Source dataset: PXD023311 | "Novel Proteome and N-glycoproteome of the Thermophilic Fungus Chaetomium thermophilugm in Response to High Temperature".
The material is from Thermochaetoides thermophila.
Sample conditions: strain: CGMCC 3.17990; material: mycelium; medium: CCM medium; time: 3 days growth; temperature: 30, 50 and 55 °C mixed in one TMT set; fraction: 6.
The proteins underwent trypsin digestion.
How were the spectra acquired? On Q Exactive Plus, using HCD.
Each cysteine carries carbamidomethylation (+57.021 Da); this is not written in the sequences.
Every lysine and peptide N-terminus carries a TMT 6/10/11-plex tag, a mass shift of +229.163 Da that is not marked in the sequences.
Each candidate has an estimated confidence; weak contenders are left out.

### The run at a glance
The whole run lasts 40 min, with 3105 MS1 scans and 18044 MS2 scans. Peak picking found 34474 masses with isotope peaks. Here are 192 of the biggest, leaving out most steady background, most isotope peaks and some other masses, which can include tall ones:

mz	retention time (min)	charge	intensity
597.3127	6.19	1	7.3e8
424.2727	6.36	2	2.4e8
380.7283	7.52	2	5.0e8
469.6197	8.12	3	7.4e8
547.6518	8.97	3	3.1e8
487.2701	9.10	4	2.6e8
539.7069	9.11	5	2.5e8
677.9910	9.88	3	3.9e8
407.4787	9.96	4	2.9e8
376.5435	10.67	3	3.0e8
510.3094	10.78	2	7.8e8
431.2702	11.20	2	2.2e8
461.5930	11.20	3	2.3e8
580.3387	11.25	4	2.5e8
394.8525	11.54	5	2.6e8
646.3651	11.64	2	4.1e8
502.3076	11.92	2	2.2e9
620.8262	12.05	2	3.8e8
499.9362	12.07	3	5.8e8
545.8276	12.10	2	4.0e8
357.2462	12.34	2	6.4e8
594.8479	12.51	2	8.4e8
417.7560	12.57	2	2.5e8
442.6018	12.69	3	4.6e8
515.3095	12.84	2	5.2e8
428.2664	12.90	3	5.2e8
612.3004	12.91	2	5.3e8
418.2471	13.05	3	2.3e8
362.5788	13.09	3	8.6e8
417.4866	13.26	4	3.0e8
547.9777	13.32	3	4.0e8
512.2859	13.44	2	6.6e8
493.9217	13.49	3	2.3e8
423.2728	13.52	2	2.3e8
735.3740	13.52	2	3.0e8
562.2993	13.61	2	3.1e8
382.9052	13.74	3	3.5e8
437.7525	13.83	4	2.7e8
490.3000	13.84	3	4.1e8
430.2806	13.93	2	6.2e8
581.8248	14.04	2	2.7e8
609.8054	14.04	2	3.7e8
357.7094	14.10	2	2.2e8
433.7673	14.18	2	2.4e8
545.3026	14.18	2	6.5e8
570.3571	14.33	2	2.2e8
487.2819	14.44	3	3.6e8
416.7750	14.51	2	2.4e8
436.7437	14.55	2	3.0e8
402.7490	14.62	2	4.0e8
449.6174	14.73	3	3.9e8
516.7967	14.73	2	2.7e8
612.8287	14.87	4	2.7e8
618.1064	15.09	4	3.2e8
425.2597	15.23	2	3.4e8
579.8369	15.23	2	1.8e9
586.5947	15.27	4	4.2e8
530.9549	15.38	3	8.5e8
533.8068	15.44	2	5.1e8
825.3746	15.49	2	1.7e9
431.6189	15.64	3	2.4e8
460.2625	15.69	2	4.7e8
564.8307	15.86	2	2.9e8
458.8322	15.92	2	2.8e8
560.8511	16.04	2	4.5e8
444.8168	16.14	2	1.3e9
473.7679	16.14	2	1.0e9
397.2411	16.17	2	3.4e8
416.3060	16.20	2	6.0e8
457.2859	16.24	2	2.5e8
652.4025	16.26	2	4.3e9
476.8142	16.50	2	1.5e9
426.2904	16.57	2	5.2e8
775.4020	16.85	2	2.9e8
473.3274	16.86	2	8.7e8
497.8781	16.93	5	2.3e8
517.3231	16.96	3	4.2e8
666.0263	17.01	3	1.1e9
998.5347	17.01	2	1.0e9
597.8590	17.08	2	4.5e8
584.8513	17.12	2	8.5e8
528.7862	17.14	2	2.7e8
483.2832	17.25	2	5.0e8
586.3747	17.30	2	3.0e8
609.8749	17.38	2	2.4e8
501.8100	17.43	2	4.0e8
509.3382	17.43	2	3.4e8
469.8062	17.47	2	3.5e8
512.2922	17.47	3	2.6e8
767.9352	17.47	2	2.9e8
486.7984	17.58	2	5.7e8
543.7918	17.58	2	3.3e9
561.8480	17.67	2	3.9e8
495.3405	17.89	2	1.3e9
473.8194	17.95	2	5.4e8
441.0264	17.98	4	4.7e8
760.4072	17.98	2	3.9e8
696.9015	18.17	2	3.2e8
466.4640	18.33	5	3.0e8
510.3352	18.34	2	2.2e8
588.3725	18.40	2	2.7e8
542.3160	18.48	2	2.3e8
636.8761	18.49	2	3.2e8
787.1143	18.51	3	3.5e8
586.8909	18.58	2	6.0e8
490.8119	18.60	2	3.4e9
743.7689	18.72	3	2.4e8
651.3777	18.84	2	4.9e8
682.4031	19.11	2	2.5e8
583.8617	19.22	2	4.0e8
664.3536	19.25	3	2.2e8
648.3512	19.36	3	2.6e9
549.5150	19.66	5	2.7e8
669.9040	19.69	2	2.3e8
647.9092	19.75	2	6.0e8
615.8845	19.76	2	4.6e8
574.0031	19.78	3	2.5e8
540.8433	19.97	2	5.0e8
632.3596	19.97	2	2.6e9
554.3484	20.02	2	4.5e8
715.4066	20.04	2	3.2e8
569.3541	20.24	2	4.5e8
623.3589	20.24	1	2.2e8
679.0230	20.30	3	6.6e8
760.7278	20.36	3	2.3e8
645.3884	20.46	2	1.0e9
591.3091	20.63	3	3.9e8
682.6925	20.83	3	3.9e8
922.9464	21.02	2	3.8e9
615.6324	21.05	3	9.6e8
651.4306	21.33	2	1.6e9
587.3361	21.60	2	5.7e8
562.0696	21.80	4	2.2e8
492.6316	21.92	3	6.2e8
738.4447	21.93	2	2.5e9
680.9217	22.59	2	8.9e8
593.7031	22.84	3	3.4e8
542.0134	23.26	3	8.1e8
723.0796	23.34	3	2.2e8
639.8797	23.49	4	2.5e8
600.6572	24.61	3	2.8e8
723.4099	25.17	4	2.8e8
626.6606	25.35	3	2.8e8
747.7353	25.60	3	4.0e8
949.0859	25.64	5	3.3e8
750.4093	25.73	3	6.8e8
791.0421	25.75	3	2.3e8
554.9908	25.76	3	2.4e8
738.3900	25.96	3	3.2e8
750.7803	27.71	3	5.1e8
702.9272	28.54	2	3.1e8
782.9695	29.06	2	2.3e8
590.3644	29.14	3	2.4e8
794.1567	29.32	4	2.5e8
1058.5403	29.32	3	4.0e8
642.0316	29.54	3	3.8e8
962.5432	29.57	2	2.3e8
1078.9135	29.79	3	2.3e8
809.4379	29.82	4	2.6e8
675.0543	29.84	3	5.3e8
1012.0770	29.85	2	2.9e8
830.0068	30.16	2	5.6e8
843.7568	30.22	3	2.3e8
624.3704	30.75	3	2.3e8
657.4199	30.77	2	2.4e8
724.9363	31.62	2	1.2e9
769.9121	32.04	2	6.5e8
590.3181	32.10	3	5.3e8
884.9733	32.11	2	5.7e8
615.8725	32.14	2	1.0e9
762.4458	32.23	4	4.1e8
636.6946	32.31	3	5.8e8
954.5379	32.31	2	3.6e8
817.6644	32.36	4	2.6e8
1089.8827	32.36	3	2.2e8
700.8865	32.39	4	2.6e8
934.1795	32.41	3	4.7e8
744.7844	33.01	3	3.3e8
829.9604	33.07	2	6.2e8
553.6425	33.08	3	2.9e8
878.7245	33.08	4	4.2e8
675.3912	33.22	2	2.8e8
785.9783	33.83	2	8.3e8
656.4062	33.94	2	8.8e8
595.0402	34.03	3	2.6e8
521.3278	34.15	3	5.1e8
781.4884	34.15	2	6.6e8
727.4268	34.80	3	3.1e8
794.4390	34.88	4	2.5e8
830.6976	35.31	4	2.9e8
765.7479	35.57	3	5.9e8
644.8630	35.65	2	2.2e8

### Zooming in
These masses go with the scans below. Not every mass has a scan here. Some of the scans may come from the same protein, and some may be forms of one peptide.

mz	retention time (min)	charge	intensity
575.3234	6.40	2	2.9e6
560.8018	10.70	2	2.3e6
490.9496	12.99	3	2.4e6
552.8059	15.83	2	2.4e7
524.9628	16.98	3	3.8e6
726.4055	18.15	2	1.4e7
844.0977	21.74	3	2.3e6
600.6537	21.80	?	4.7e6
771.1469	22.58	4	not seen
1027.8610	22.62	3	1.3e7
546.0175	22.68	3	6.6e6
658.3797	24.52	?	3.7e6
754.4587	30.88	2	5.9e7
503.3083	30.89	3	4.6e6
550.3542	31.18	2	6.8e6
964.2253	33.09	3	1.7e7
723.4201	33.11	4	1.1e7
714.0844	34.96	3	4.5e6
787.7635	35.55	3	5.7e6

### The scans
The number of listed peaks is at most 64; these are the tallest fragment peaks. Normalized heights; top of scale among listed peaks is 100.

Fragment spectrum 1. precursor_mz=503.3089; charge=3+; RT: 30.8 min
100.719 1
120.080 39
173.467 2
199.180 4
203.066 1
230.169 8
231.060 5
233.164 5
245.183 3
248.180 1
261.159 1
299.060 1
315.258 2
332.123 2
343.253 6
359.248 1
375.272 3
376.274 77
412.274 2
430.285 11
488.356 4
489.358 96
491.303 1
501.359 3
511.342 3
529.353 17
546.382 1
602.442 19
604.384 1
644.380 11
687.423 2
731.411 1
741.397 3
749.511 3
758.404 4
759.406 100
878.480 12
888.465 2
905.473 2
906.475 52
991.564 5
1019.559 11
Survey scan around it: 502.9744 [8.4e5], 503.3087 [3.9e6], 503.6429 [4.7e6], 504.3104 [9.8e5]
Best match: LSVN(+0.98)DFLIK
Match probability: 99%
Assigned peaks: y1 = 376.274, y2 = 489.358, y2++ = 245.183, y3 = 602.442, y4 = 749.511, b1 = 343.253, b2 = 430.285, b3 = 529.353, b4 = 644.380, b5 = 759.406, b6 = 906.475, b7 = 1019.559, y1-NH3 = 359.248, b2-H2O = 412.274, b3-H2O = 511.342, b5-H2O = 741.397, b6-H2O = 888.465, a1 = 315.258, a3 = 501.359, a5 = 731.411, a6 = 878.480, a7 = 991.564, N(+0.98)D-CO internal = 203.066, N(+0.98)D internal = 231.060, FL-CO internal = 233.164, FL internal = 261.159, immonium F = 120.080, cleaved tag = 230.169

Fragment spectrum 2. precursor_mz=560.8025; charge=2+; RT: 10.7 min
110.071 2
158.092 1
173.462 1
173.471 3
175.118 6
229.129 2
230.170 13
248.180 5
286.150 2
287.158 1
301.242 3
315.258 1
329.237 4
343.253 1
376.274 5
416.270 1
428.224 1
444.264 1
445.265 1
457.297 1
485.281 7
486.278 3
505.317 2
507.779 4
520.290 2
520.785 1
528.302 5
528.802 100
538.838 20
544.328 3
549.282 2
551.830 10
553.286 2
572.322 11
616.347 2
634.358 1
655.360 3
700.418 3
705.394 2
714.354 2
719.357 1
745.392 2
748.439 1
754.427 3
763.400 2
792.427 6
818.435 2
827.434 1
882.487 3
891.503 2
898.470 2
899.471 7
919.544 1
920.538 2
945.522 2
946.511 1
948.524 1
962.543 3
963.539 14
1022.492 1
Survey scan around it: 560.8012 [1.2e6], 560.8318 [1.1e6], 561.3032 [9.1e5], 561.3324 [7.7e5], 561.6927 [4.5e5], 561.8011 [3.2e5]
Best match: LNDM(+15.99)VQR
Match probability: 90%
Assigned peaks: y1 = 175.118, y4 = 549.282, b1 = 343.253, b2 = 457.297, b3 = 572.322, b4 = 719.357, y1-NH3 = 158.092, y2-NH3 = 286.150, y4-CH4SO = 485.281, y6-CH4SO = 714.354, b4-CH4SO = 655.360, b5-CH4SO = 754.427, b6-CH4SO = 882.487, a1 = 315.258, a3 = 544.328, prec-CH4SO++ = 528.802, cleaved tag = 230.170

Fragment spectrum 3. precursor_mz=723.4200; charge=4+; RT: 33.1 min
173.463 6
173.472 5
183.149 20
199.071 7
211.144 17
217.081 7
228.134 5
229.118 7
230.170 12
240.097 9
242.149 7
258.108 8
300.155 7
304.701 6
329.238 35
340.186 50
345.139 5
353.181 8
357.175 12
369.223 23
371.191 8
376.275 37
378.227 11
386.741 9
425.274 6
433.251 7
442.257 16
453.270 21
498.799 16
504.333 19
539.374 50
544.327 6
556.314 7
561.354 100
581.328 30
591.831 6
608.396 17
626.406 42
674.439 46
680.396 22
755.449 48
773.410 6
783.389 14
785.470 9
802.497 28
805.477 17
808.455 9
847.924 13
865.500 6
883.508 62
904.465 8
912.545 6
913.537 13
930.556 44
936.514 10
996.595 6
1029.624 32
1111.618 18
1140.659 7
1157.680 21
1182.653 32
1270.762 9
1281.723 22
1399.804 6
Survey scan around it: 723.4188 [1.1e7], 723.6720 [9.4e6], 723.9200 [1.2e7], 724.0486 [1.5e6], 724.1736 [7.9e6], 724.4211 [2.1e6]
Best match: VPLSEQLDAVPIEIQVQQLGQK
Match probability: 99%
Assigned peaks: y1 = 376.275, y2 = 504.333, y3 = 561.354, y4 = 674.439, y5 = 802.497, y6 = 930.556, y7 = 1029.624, y8 = 1157.680, y9 = 1270.762, y10 = 1399.804, y12++ = 805.477, b1 = 329.238, b3 = 539.374, b4 = 626.406, b5 = 755.449, b6 = 883.508, b7 = 996.595, b8 = 1111.618, b9 = 1182.653, b10 = 1281.723, y3-NH3 = 544.327, y5-NH3 = 785.470, y6-NH3 = 913.537, y8-NH3 = 1140.659, b4-H2O = 608.396, b6-H2O = 865.500, PL-CO internal = 183.149, SE-H2O internal = 199.071, PL internal = 211.144, SE internal = 217.081, QV internal = 228.134, LD internal = 229.118, EQ-H2O internal = 240.097, QL internal = 242.149, EQ internal = 258.108, LDA internal = 300.155, PIE internal = 340.186, SEQ internal = 345.139, EQL-H2O internal = 353.181, QLD internal = 357.175, EQL internal = 371.191, PIEI internal = 453.270, PIEIQ internal = 581.328, PIEIQV internal = 680.396, cleaved tag = 230.170

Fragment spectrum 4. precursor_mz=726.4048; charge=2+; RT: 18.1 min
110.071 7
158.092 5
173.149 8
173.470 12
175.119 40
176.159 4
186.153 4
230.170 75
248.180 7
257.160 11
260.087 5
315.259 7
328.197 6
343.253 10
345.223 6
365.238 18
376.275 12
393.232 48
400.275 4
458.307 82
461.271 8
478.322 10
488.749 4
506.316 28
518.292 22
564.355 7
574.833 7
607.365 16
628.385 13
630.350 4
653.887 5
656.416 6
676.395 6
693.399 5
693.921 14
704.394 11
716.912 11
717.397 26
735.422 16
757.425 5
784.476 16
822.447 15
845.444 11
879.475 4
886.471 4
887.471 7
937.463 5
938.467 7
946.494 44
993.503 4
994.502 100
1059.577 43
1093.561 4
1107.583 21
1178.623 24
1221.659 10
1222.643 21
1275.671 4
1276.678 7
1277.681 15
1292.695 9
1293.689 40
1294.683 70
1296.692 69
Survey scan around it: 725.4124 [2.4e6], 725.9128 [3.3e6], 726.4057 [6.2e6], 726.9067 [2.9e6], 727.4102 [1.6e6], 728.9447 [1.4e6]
Best match: YLNSTADLGIR
Match probability: 35%
Other possibilities: YNLSTADLGIR - 25%; other - 40%
Assigned peaks for the first candidate: y1 = 175.119, y3 = 345.223, y4 = 458.307, y9 = 946.494, y10 = 1059.577, b1 = 393.232, b2 = 506.316, b6 = 879.475, b7 = 994.502, b8 = 1107.583, b10 = 1277.681, y1-NH3 = 158.092, y3-NH3 = 328.197, a1 = 365.238, a2 = 478.322, prec-H2O++ = 717.397, cleaved tag = 230.170

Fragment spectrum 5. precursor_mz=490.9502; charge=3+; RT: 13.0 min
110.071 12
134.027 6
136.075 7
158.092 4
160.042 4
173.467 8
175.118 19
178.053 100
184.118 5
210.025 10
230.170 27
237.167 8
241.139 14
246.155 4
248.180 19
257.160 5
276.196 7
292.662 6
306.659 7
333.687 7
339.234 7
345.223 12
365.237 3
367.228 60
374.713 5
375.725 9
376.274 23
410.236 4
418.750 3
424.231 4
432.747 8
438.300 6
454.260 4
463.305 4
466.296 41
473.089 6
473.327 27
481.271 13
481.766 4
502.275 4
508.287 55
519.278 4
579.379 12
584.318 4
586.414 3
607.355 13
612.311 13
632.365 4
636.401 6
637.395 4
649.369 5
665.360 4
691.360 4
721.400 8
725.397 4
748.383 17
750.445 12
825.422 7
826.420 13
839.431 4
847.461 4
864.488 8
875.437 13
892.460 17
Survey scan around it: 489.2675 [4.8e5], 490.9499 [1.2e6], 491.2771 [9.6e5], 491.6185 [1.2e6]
Best match: HVIGNNVYAVR
Match probability: 99%
Assigned peaks: y1 = 175.118, y3 = 345.223, y4 = 508.287, y5 = 607.355, y6 = 721.400, y8 = 892.460, b1 = 367.228, b1++ = 184.118, b2 = 466.296, b3 = 579.379, b4 = 636.401, b5 = 750.445, b5++ = 375.725, b6 = 864.488, b6++ = 432.747, y1-NH3 = 158.092, y2-NH3 = 257.160, y8-NH3 = 875.437, b6-NH3 = 847.461, b6-NH3++ = 424.231, a1 = 339.234, a2 = 438.300, immonium H = 110.071, immonium Y = 136.075, cleaved tag = 230.170

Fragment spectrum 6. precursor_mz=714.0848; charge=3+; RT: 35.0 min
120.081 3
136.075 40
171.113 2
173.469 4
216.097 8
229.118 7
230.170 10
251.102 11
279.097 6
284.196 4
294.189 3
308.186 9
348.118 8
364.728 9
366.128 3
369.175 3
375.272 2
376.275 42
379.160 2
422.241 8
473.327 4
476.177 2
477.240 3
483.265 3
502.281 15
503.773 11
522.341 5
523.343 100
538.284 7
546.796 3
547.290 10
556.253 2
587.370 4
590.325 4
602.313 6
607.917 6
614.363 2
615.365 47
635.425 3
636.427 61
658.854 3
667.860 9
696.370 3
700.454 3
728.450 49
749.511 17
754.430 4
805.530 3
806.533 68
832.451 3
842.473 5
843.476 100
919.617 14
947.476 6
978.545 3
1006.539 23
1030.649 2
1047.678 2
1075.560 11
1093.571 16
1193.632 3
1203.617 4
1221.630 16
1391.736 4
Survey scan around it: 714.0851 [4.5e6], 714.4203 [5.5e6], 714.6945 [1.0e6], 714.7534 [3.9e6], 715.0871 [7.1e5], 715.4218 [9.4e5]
Best match: GNTLIDYSQLGLLFK
Match probability: 99%
Assigned peaks: y1 = 376.275, y2 = 523.343, y3 = 636.427, y4 = 749.511, y5 = 806.533, y6 = 919.617, y7 = 1047.678, b3 = 502.281, b4 = 615.365, b5 = 728.450, b6 = 843.476, b7 = 1006.539, b8 = 1093.571, b9 = 1221.630, b11 = 1391.736, y7-NH3 = 1030.649, b8-H2O = 1075.560, b9-H2O = 1203.617, a4 = 587.370, a5 = 700.454, a7 = 978.545, a9 = 1193.632, LG internal = 171.113, NT internal = 216.097, ID internal = 229.118, YS internal = 251.102, DY internal = 279.097, LGL internal = 284.196, DYS-H2O internal = 348.118, DYS internal = 366.128, YSQ internal = 379.160, immonium F = 120.081, immonium Y = 136.075, cleaved tag = 230.170

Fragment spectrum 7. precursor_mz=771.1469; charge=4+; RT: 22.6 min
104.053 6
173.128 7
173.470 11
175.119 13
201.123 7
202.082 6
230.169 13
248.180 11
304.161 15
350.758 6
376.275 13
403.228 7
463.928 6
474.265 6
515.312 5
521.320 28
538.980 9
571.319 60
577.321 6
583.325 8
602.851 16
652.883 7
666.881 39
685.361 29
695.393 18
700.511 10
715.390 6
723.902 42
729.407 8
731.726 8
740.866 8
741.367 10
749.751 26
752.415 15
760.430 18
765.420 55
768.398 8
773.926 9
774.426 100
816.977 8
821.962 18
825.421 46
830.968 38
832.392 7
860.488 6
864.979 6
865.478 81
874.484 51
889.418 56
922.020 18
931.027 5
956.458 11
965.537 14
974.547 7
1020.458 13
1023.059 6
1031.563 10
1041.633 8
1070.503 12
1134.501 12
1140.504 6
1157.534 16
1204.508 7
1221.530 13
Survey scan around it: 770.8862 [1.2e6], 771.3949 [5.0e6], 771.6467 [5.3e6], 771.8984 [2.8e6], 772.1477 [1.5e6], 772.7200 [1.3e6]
Best match: LKPEDYQGGTISISNMGM(+15.99)NPAVER
Match probability: 99%
Assigned peaks: y1 = 175.119, y2 = 304.161, y3 = 403.228, y4 = 474.265, y5 = 571.319, y6 = 685.361, y7 = 832.392, y8 = 889.418, y9 = 1020.458, y10 = 1134.501, y11 = 1221.530, b2 = 700.511, b2++ = 350.758, b5 = 1041.633, b5++ = 521.320, b6++ = 602.851, b7++ = 666.881, b8++ = 695.393, b9++ = 723.902, b10++ = 774.426, b11++ = 830.968, b12++ = 874.484, b13++ = 931.027, b14++ = 974.547, b15++ = 1031.563, y7-CH4SO = 768.398, y8-CH4SO = 825.421, y9-CH4SO = 956.458, y10-CH4SO = 1070.503, y11-CH4SO = 1157.534, y11-NH3 = 1204.508, b9-NH3++ = 715.390, b10-H2O++ = 765.420, b11-H2O++ = 821.962, b12-H2O++ = 865.478, b13-H2O++ = 922.020, b14-H2O++ = 965.537, b15-NH3++ = 1023.059, IS-CO internal = 173.128, IS internal = 201.123, SN internal = 202.082, immonium M = 104.053, cleaved tag = 230.169

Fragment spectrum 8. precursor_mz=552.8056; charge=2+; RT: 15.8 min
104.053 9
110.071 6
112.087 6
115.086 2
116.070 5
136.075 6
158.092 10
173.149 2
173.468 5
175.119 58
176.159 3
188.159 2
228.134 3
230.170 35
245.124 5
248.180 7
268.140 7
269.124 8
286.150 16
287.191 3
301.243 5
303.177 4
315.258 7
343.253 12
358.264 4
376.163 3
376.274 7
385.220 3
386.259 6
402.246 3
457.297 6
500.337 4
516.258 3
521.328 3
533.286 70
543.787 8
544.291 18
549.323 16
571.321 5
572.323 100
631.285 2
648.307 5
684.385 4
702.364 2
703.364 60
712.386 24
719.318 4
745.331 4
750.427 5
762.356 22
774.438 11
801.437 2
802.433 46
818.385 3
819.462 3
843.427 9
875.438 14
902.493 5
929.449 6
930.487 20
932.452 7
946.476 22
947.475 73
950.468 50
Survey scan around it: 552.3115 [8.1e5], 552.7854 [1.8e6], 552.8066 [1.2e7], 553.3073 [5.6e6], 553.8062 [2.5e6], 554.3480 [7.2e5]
Compared with scan 2, the neutral mass is about 15.99 Da lighter. Shared peaks include scan 2's b1, b2, b3 and y1. Moved by the same mass: that scan's b4 to 703.364, y4 to 533.286.
Best match: LNDMVQR
Match probability: 99%
Assigned peaks: y1 = 175.119, y2 = 303.177, y3 = 402.246, y4 = 533.286, y5 = 648.307, y6 = 762.356, b1 = 343.253, b2 = 457.297, b3 = 572.323, b4 = 703.364, b5 = 802.433, b6 = 930.487, y1-NH3 = 158.092, y2-NH3 = 286.150, y3-NH3 = 385.220, y4-NH3 = 516.258, y5-NH3 = 631.285, y6-NH3 = 745.331, a1 = 315.258, a5 = 774.438, a6 = 902.493, prec-NH3++ = 544.291, VQ internal = 228.134, immonium M = 104.053, immonium R-NH3 = 112.087, cleaved tag = 230.170
Probable second peptide in the scan: GVYYMSR [z=2] - b2 = 386.259, b3 = 549.323, b4 = 712.386, y5 = 719.318, y6 = 818.385, b5 = 843.427

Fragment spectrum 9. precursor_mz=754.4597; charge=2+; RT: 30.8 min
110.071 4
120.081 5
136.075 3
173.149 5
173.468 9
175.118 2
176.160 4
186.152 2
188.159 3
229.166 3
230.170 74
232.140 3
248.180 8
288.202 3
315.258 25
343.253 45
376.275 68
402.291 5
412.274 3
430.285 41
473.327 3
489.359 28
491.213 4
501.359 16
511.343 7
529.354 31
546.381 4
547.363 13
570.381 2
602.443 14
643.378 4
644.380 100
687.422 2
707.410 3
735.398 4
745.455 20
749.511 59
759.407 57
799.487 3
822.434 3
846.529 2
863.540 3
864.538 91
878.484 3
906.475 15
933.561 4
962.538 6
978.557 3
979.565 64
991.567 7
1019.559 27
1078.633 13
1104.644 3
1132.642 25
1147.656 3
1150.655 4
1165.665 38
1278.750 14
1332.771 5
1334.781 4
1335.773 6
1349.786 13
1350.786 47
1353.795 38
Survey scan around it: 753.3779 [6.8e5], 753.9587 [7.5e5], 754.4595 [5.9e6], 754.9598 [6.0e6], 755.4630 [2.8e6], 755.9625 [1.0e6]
Same neutral mass as scan 1, in a different charge state and at about the same time. Shared peaks include that scan's b4, b5, b6, b7, y1, y2, y3 and y4.
Best match: LSVN(+0.98)DFLIK
Match probability: 99%
Assigned peaks: y1 = 376.275, y2 = 489.359, y3 = 602.443, y4 = 749.511, y5 = 864.538, y6 = 979.565, y7 = 1078.633, y8 = 1165.665, b1 = 343.253, b2 = 430.285, b3 = 529.354, b4 = 644.380, b5 = 759.407, b6 = 906.475, b7 = 1019.559, b8 = 1132.642, y5-H2O = 846.529, y6-NH3 = 962.538, y8-H2O = 1147.656, b2-H2O = 412.274, b3-H2O = 511.343, a1 = 315.258, a2 = 402.291, a3 = 501.359, a6 = 878.484, a7 = 991.567, a8 = 1104.644, prec-H2O++ = 745.455, N(+0.98)DFL internal = 491.213, immonium F = 120.081, cleaved tag = 230.170

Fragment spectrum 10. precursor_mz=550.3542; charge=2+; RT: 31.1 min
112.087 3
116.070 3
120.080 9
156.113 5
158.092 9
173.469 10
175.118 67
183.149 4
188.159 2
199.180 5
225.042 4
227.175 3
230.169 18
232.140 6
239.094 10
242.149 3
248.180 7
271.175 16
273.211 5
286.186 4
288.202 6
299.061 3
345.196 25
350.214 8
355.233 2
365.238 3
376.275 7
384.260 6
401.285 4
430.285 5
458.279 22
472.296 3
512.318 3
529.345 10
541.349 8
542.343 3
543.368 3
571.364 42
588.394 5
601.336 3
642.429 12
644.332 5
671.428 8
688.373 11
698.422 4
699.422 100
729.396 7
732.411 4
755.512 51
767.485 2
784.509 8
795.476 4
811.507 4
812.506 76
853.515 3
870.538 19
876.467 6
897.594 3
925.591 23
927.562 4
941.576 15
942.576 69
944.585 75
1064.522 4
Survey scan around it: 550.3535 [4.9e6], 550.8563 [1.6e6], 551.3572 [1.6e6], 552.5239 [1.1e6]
Best match: DLLQLIR
Match probability: 85%
Other possibilities: DLLQLLR - 10%
Assigned peaks for the first candidate: y1 = 175.118, y2 = 288.202, y3 = 401.285, y4 = 529.345, y5 = 642.429, y6 = 755.512, b1 = 345.196, b2 = 458.279, b3 = 571.364, b4 = 699.422, b5 = 812.506, b6 = 925.591, y1-NH3 = 158.092, y2-NH3 = 271.175, y3-NH3 = 384.260, y4-NH3 = 512.318, b5-NH3 = 795.476, a2 = 430.285, a3 = 543.368, a4 = 671.428, a5 = 784.509, a6 = 897.594, prec-H2O++ = 541.349, LL-CO internal = 199.180, LL internal = 227.175, LQ internal = 242.149, LLQ internal = 355.233, immonium R-NH3 = 112.087, cleaved tag = 230.169

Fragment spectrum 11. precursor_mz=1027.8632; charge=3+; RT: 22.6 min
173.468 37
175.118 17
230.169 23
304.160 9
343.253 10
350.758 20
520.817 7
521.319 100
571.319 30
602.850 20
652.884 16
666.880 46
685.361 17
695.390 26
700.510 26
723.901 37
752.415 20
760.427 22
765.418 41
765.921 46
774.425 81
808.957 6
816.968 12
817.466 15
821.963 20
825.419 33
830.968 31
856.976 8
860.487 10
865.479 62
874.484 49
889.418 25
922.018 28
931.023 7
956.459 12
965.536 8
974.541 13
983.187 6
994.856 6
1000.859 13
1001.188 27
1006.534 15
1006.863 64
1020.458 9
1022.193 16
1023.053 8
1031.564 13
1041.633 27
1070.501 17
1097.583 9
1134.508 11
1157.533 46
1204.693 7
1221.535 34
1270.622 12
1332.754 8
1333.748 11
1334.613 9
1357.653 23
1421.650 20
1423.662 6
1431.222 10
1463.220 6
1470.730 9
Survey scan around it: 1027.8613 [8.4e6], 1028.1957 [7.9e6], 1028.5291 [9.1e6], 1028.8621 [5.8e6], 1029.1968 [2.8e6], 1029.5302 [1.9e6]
The same neutral mass as scan 7, in a different charge state and at about the same time. The peaks in common include scan 7's y1, y2, y5, y6, y8, y9, y10 and y11.
Best match: LKPEDYQGGTISISNMGM(+15.99)NPAVER
Match probability: 95%
Assigned peaks: y1 = 175.118, y2 = 304.160, y5 = 571.319, y6 = 685.361, y8 = 889.418, y9 = 1020.458, y10 = 1134.508, y11 = 1221.535, y12 = 1334.613, y13 = 1421.650, b1 = 343.253, b2 = 700.510, b2++ = 350.758, b5 = 1041.633, b5++ = 521.319, b6 = 1204.693, b6++ = 602.850, b7 = 1332.754, b7++ = 666.880, b8++ = 695.390, b9++ = 723.901, b10++ = 774.425, b11++ = 830.968, b12++ = 874.484, b13++ = 931.023, b14++ = 974.541, b15++ = 1031.564, y8-CH4SO = 825.419, y9-CH4SO = 956.459, y10-CH4SO = 1070.501, y11-CH4SO = 1157.533, y12-CH4SO = 1270.622, y13-CH4SO = 1357.653, y14-CH4SO = 1470.730, b10-H2O++ = 765.418, b11-H2O++ = 821.963, b12-H2O++ = 865.479, b13-H2O++ = 922.018, b14-H2O++ = 965.536, b15-NH3++ = 1023.053, prec-CH4SO+++ = 1006.534, prec-NH3+++ = 1022.193, cleaved tag = 230.169, b10-H2O++ 13C = 765.921, b7 13C = 1333.748

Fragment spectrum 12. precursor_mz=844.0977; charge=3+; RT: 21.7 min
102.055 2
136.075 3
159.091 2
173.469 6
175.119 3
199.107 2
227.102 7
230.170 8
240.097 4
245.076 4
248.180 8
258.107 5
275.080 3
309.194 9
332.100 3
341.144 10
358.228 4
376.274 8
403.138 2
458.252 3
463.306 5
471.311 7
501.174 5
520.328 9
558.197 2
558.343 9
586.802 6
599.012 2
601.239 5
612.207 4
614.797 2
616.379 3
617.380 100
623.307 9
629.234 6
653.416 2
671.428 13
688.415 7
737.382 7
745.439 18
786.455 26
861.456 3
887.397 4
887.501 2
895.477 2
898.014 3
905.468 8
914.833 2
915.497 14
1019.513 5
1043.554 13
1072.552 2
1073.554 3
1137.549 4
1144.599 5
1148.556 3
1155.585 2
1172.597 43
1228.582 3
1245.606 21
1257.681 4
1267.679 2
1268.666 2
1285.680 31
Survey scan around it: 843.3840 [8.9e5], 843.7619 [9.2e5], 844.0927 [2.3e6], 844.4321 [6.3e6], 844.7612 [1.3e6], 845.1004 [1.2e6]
Best match: QLSLDEQELPENCGAPGSK
Match probability: 99%
Assigned peaks: y1 = 376.274, y2 = 463.306, y3 = 520.328, y4 = 617.380, y4++ = 309.194, y5 = 688.415, y6 = 745.439, y7 = 905.468, y8 = 1019.513, y9 = 1148.556, y10 = 1245.606, y10++ = 623.307, b1 = 358.228, b2 = 471.311, b3 = 558.343, b4 = 671.428, b5 = 786.455, b6 = 915.497, b7 = 1043.554, b8 = 1172.597, b9 = 1285.680, y10-NH3 = 1228.582, y10-NH3++ = 614.797, b4-H2O = 653.416, b9-H2O = 1267.679, a6 = 887.501, a8 = 1144.599, a9 = 1257.681, PE-CO internal = 199.107, PE internal = 227.102, EQ-H2O internal = 240.097, DE internal = 245.076, EQ internal = 258.107, NC internal = 275.080, NCG internal = 332.100, PEN internal = 341.144, NCGA internal = 403.138, PENC internal = 501.174, PENCG internal = 558.197, PENCGA internal = 629.234, immonium E = 102.055, cleaved tag = 230.170

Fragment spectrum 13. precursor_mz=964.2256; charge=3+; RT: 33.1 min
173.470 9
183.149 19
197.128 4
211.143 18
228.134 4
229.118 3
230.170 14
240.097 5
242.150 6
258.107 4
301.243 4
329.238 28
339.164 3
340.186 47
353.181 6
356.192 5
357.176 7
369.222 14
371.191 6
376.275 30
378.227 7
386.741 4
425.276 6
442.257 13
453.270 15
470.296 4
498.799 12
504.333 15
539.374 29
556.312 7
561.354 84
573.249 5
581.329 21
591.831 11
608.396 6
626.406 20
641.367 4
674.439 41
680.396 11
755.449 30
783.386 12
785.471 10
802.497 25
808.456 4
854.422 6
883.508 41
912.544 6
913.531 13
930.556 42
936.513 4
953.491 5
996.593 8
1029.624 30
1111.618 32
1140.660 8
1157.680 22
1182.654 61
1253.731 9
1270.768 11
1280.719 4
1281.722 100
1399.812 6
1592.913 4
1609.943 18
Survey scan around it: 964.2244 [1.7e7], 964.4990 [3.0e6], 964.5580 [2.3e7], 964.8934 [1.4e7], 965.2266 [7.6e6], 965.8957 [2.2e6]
Same neutral mass as scan 3, in a different charge state and at about the same time. Shared peaks include scan 3's y3, y4, y5, y6, y7, y8, y9 and y10.
Best match: VPLSEQLDAVPIEIQVQQLGQK
Match probability: 99%
Assigned peaks: y1 = 376.275, y2 = 504.333, y3 = 561.354, y4 = 674.439, y5 = 802.497, y6 = 930.556, y7 = 1029.624, y8 = 1157.680, y9 = 1270.768, y10 = 1399.812, y12 = 1609.943, b1 = 329.238, b3 = 539.374, b4 = 626.406, b5 = 755.449, b6 = 883.508, b7 = 996.593, b8 = 1111.618, b9 = 1182.654, b10 = 1281.722, y5-NH3 = 785.471, y6-NH3 = 913.531, y8-NH3 = 1140.660, y9-NH3 = 1253.731, y12-NH3 = 1592.913, b4-H2O = 608.396, a1 = 301.243, PL-CO internal = 183.149, VP internal = 197.128, PL internal = 211.143, QV internal = 228.134, LD internal = 229.118, EQ-H2O internal = 240.097, QL internal = 242.150, EQ internal = 258.107, PIE internal = 340.186, EQL-H2O internal = 353.181, QVQ internal = 356.192, QLD internal = 357.176, EQL internal = 371.191, PIEI internal = 453.270, PIEIQ internal = 581.329, PIEIQV internal = 680.396, cleaved tag = 230.170

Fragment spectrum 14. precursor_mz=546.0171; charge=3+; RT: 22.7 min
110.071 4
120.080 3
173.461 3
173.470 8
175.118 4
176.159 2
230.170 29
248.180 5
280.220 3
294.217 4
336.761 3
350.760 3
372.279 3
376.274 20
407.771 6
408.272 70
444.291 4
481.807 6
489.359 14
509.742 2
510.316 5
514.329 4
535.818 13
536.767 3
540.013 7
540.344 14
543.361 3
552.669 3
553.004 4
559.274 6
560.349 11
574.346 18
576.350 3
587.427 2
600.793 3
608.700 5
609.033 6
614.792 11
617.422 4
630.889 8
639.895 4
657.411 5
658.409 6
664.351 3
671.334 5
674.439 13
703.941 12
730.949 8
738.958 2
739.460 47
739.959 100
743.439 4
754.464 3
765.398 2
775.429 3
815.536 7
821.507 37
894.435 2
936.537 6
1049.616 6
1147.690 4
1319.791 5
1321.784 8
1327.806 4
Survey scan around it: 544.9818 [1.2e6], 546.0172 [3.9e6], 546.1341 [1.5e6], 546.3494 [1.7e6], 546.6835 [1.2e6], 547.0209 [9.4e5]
Best match: KLDFGQLK
Match probability: 99%
Assigned peaks: y1 = 376.274, y2 = 489.359, y3 = 617.422, y4 = 674.439, y5 = 821.507, y6 = 936.537, y7 = 1049.616, b1 = 587.427, b1++ = 294.217, b2++ = 350.760, b3 = 815.536, b3++ = 408.272, b4++ = 481.807, b5++ = 510.316, b6 = 1147.690, b6++ = 574.346, b7++ = 630.889, y4-NH3 = 657.411, prec-H2O+++ = 540.013, prec-NH3+++ = 540.344, immonium F = 120.080, cleaved tag = 230.170
Probable second peptide in the scan: FATDTEAEVAVVR [z=3] - y1 = 175.118, y4 = 444.291, y5 = 543.361, b4 = 664.351, y7 = 743.439, b5 = 765.398, b6 = 894.435

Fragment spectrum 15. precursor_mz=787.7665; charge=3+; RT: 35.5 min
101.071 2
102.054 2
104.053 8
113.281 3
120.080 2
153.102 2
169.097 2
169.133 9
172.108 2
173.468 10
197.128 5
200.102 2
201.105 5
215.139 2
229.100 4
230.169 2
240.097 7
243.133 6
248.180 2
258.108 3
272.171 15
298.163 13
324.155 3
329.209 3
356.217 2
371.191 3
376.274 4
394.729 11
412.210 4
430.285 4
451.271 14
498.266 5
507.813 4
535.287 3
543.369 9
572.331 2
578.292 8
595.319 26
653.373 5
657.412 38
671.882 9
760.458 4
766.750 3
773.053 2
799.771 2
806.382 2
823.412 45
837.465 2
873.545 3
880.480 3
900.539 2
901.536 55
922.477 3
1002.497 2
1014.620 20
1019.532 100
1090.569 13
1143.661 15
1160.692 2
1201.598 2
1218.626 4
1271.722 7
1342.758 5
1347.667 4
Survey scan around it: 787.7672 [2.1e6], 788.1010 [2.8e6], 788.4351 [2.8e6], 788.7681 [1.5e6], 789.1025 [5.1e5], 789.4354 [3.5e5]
Best match: SLINMLLEQAPVPMPPEPR
Match probability: 99%
Assigned peaks: y2 = 272.171, y4 = 498.266, y5 = 595.319, y5++ = 298.163, y7 = 823.412, y7++ = 412.210, y8 = 922.477, y9 = 1019.532, y10 = 1090.569, y11 = 1218.626, y12 = 1347.667, b2 = 430.285, b3 = 543.369, b4 = 657.412, b6 = 901.536, b7 = 1014.620, b8 = 1143.661, b9 = 1271.722, b10 = 1342.758, y5-NH3 = 578.292, y7-NH3 = 806.382, y9-NH3 = 1002.497, y11-NH3 = 1201.598, a6 = 873.545, AP internal = 169.097, PV-CO internal = 169.133, QA-CO internal = 172.108, PV internal = 197.128, QA internal = 200.102, PM-CO internal = 201.105, LE-CO internal = 215.139, PM internal = 229.100, EQ-H2O internal = 240.097, LE internal = 243.133, EQ internal = 258.108, PPE internal = 324.155, LLE internal = 356.217, LEQ internal = 371.191, immonium Q = 101.071, immonium E = 102.054, immonium M = 104.053, cleaved tag = 230.169

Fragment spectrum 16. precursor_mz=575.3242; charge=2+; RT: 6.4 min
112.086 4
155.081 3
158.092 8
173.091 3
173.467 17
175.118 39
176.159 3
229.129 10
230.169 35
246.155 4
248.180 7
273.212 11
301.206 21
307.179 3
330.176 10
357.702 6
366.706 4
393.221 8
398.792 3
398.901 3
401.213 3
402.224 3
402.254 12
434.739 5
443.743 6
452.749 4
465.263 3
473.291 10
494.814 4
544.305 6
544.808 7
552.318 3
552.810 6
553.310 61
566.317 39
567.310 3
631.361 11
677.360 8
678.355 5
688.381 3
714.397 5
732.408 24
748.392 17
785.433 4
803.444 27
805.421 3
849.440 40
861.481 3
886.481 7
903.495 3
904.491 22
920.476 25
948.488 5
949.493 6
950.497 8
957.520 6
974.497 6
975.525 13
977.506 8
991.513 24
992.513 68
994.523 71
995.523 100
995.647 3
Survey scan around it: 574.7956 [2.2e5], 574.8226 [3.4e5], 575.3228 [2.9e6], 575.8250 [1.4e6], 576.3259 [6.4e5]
Best match: ATATGTATAR
Match probability: 99%
Assigned peaks: y1 = 175.118, y2 = 246.155, y7 = 677.360, y8 = 748.392, y9 = 849.440, b1 = 301.206, b2 = 402.254, b3 = 473.291, b5 = 631.361, b6 = 732.408, b7 = 803.444, b8 = 904.491, b9 = 975.525, y1-NH3 = 158.092, y2-NH3 = 229.129, y3-NH3 = 330.176, y4-NH3 = 401.213, b6-H2O = 714.397, b7-H2O = 785.433, b8-H2O = 886.481, b9-H2O = 957.520, a1 = 273.212, prec-H2O++ = 566.317, immonium R-NH3 = 112.086, cleaved tag = 230.169

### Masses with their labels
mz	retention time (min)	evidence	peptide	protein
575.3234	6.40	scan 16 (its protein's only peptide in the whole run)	ATATGTATAR	Threo-3-hydroxyaspartate ammonia-lyase-like protein (G0SDG4) (rests on one peptide)
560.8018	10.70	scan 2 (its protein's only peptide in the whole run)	LNDM(+15.99)VQR	Beta-glucosidase cel3A (G0SG40) (rests on one peptide)
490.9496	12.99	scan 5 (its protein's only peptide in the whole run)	HVIGNNVYAVR	U4/U6.U5 small nuclear ribonucleoprotein 27kDa protein domain-containing protein (G0S7I7) (rests on one peptide)
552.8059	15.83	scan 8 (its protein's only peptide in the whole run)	LNDMVQR	Beta-glucosidase cel3A (G0SG40) (rests on one peptide)
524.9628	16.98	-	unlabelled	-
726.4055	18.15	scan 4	YLNSTADLGIR (only a guess)	-
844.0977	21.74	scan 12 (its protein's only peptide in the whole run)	QLSLDEQELPENCGAPGSK	Clr5 domain-containing protein (G0RXT7) (rests on one peptide)
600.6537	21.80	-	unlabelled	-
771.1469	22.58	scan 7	LKPEDYQGGTISISNMGM(+15.99)NPAVER	CTHT_0032020
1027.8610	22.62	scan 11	LKPEDYQGGTISISNMGM(+15.99)NPAVER	CTHT_0032020
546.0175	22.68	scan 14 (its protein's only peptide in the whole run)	KLDFGQLK	Protein kinase domain-containing protein (G0SFC6) (rests on one peptide)
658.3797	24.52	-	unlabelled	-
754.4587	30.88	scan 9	LSVN(+0.98)DFLIK	CTHT_0032020
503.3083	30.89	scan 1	LSVN(+0.98)DFLIK	CTHT_0032020
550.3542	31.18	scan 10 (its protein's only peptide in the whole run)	DLLQLIR	Uncharacterized protein (G0SB54) (rests on one peptide)
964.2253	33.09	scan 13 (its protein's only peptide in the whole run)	VPLSEQLDAVPIEIQVQQLGQK	Aspartic-type endopeptidase-like protein (G0S288) (rests on one peptide)
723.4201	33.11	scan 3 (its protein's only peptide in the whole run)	VPLSEQLDAVPIEIQVQQLGQK	Aspartic-type endopeptidase-like protein (G0S288) (rests on one peptide)
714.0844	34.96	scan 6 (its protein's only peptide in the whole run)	GNTLIDYSQLGLLFK	PB1 domain-containing protein (G0SFM7) (rests on one peptide)
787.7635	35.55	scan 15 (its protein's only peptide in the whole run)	SLINMLLEQAPVPMPPEPR	CCR4-Not complex 3'-5'-exoribonuclease subunit Ccr4 (G0SH31) (rests on one peptide)

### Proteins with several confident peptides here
- Scans 1, 7, 9 and 11: 2 peptides of Dihydrolipoyllysine-residue acetyltransferase component of pyruvate dehydrogenase complex, mitochondrial (CTHT_0032020, G0S4X6, Chaetomium thermophilum). These scans cover residues 282-290 and 361-384 of its 459 residues.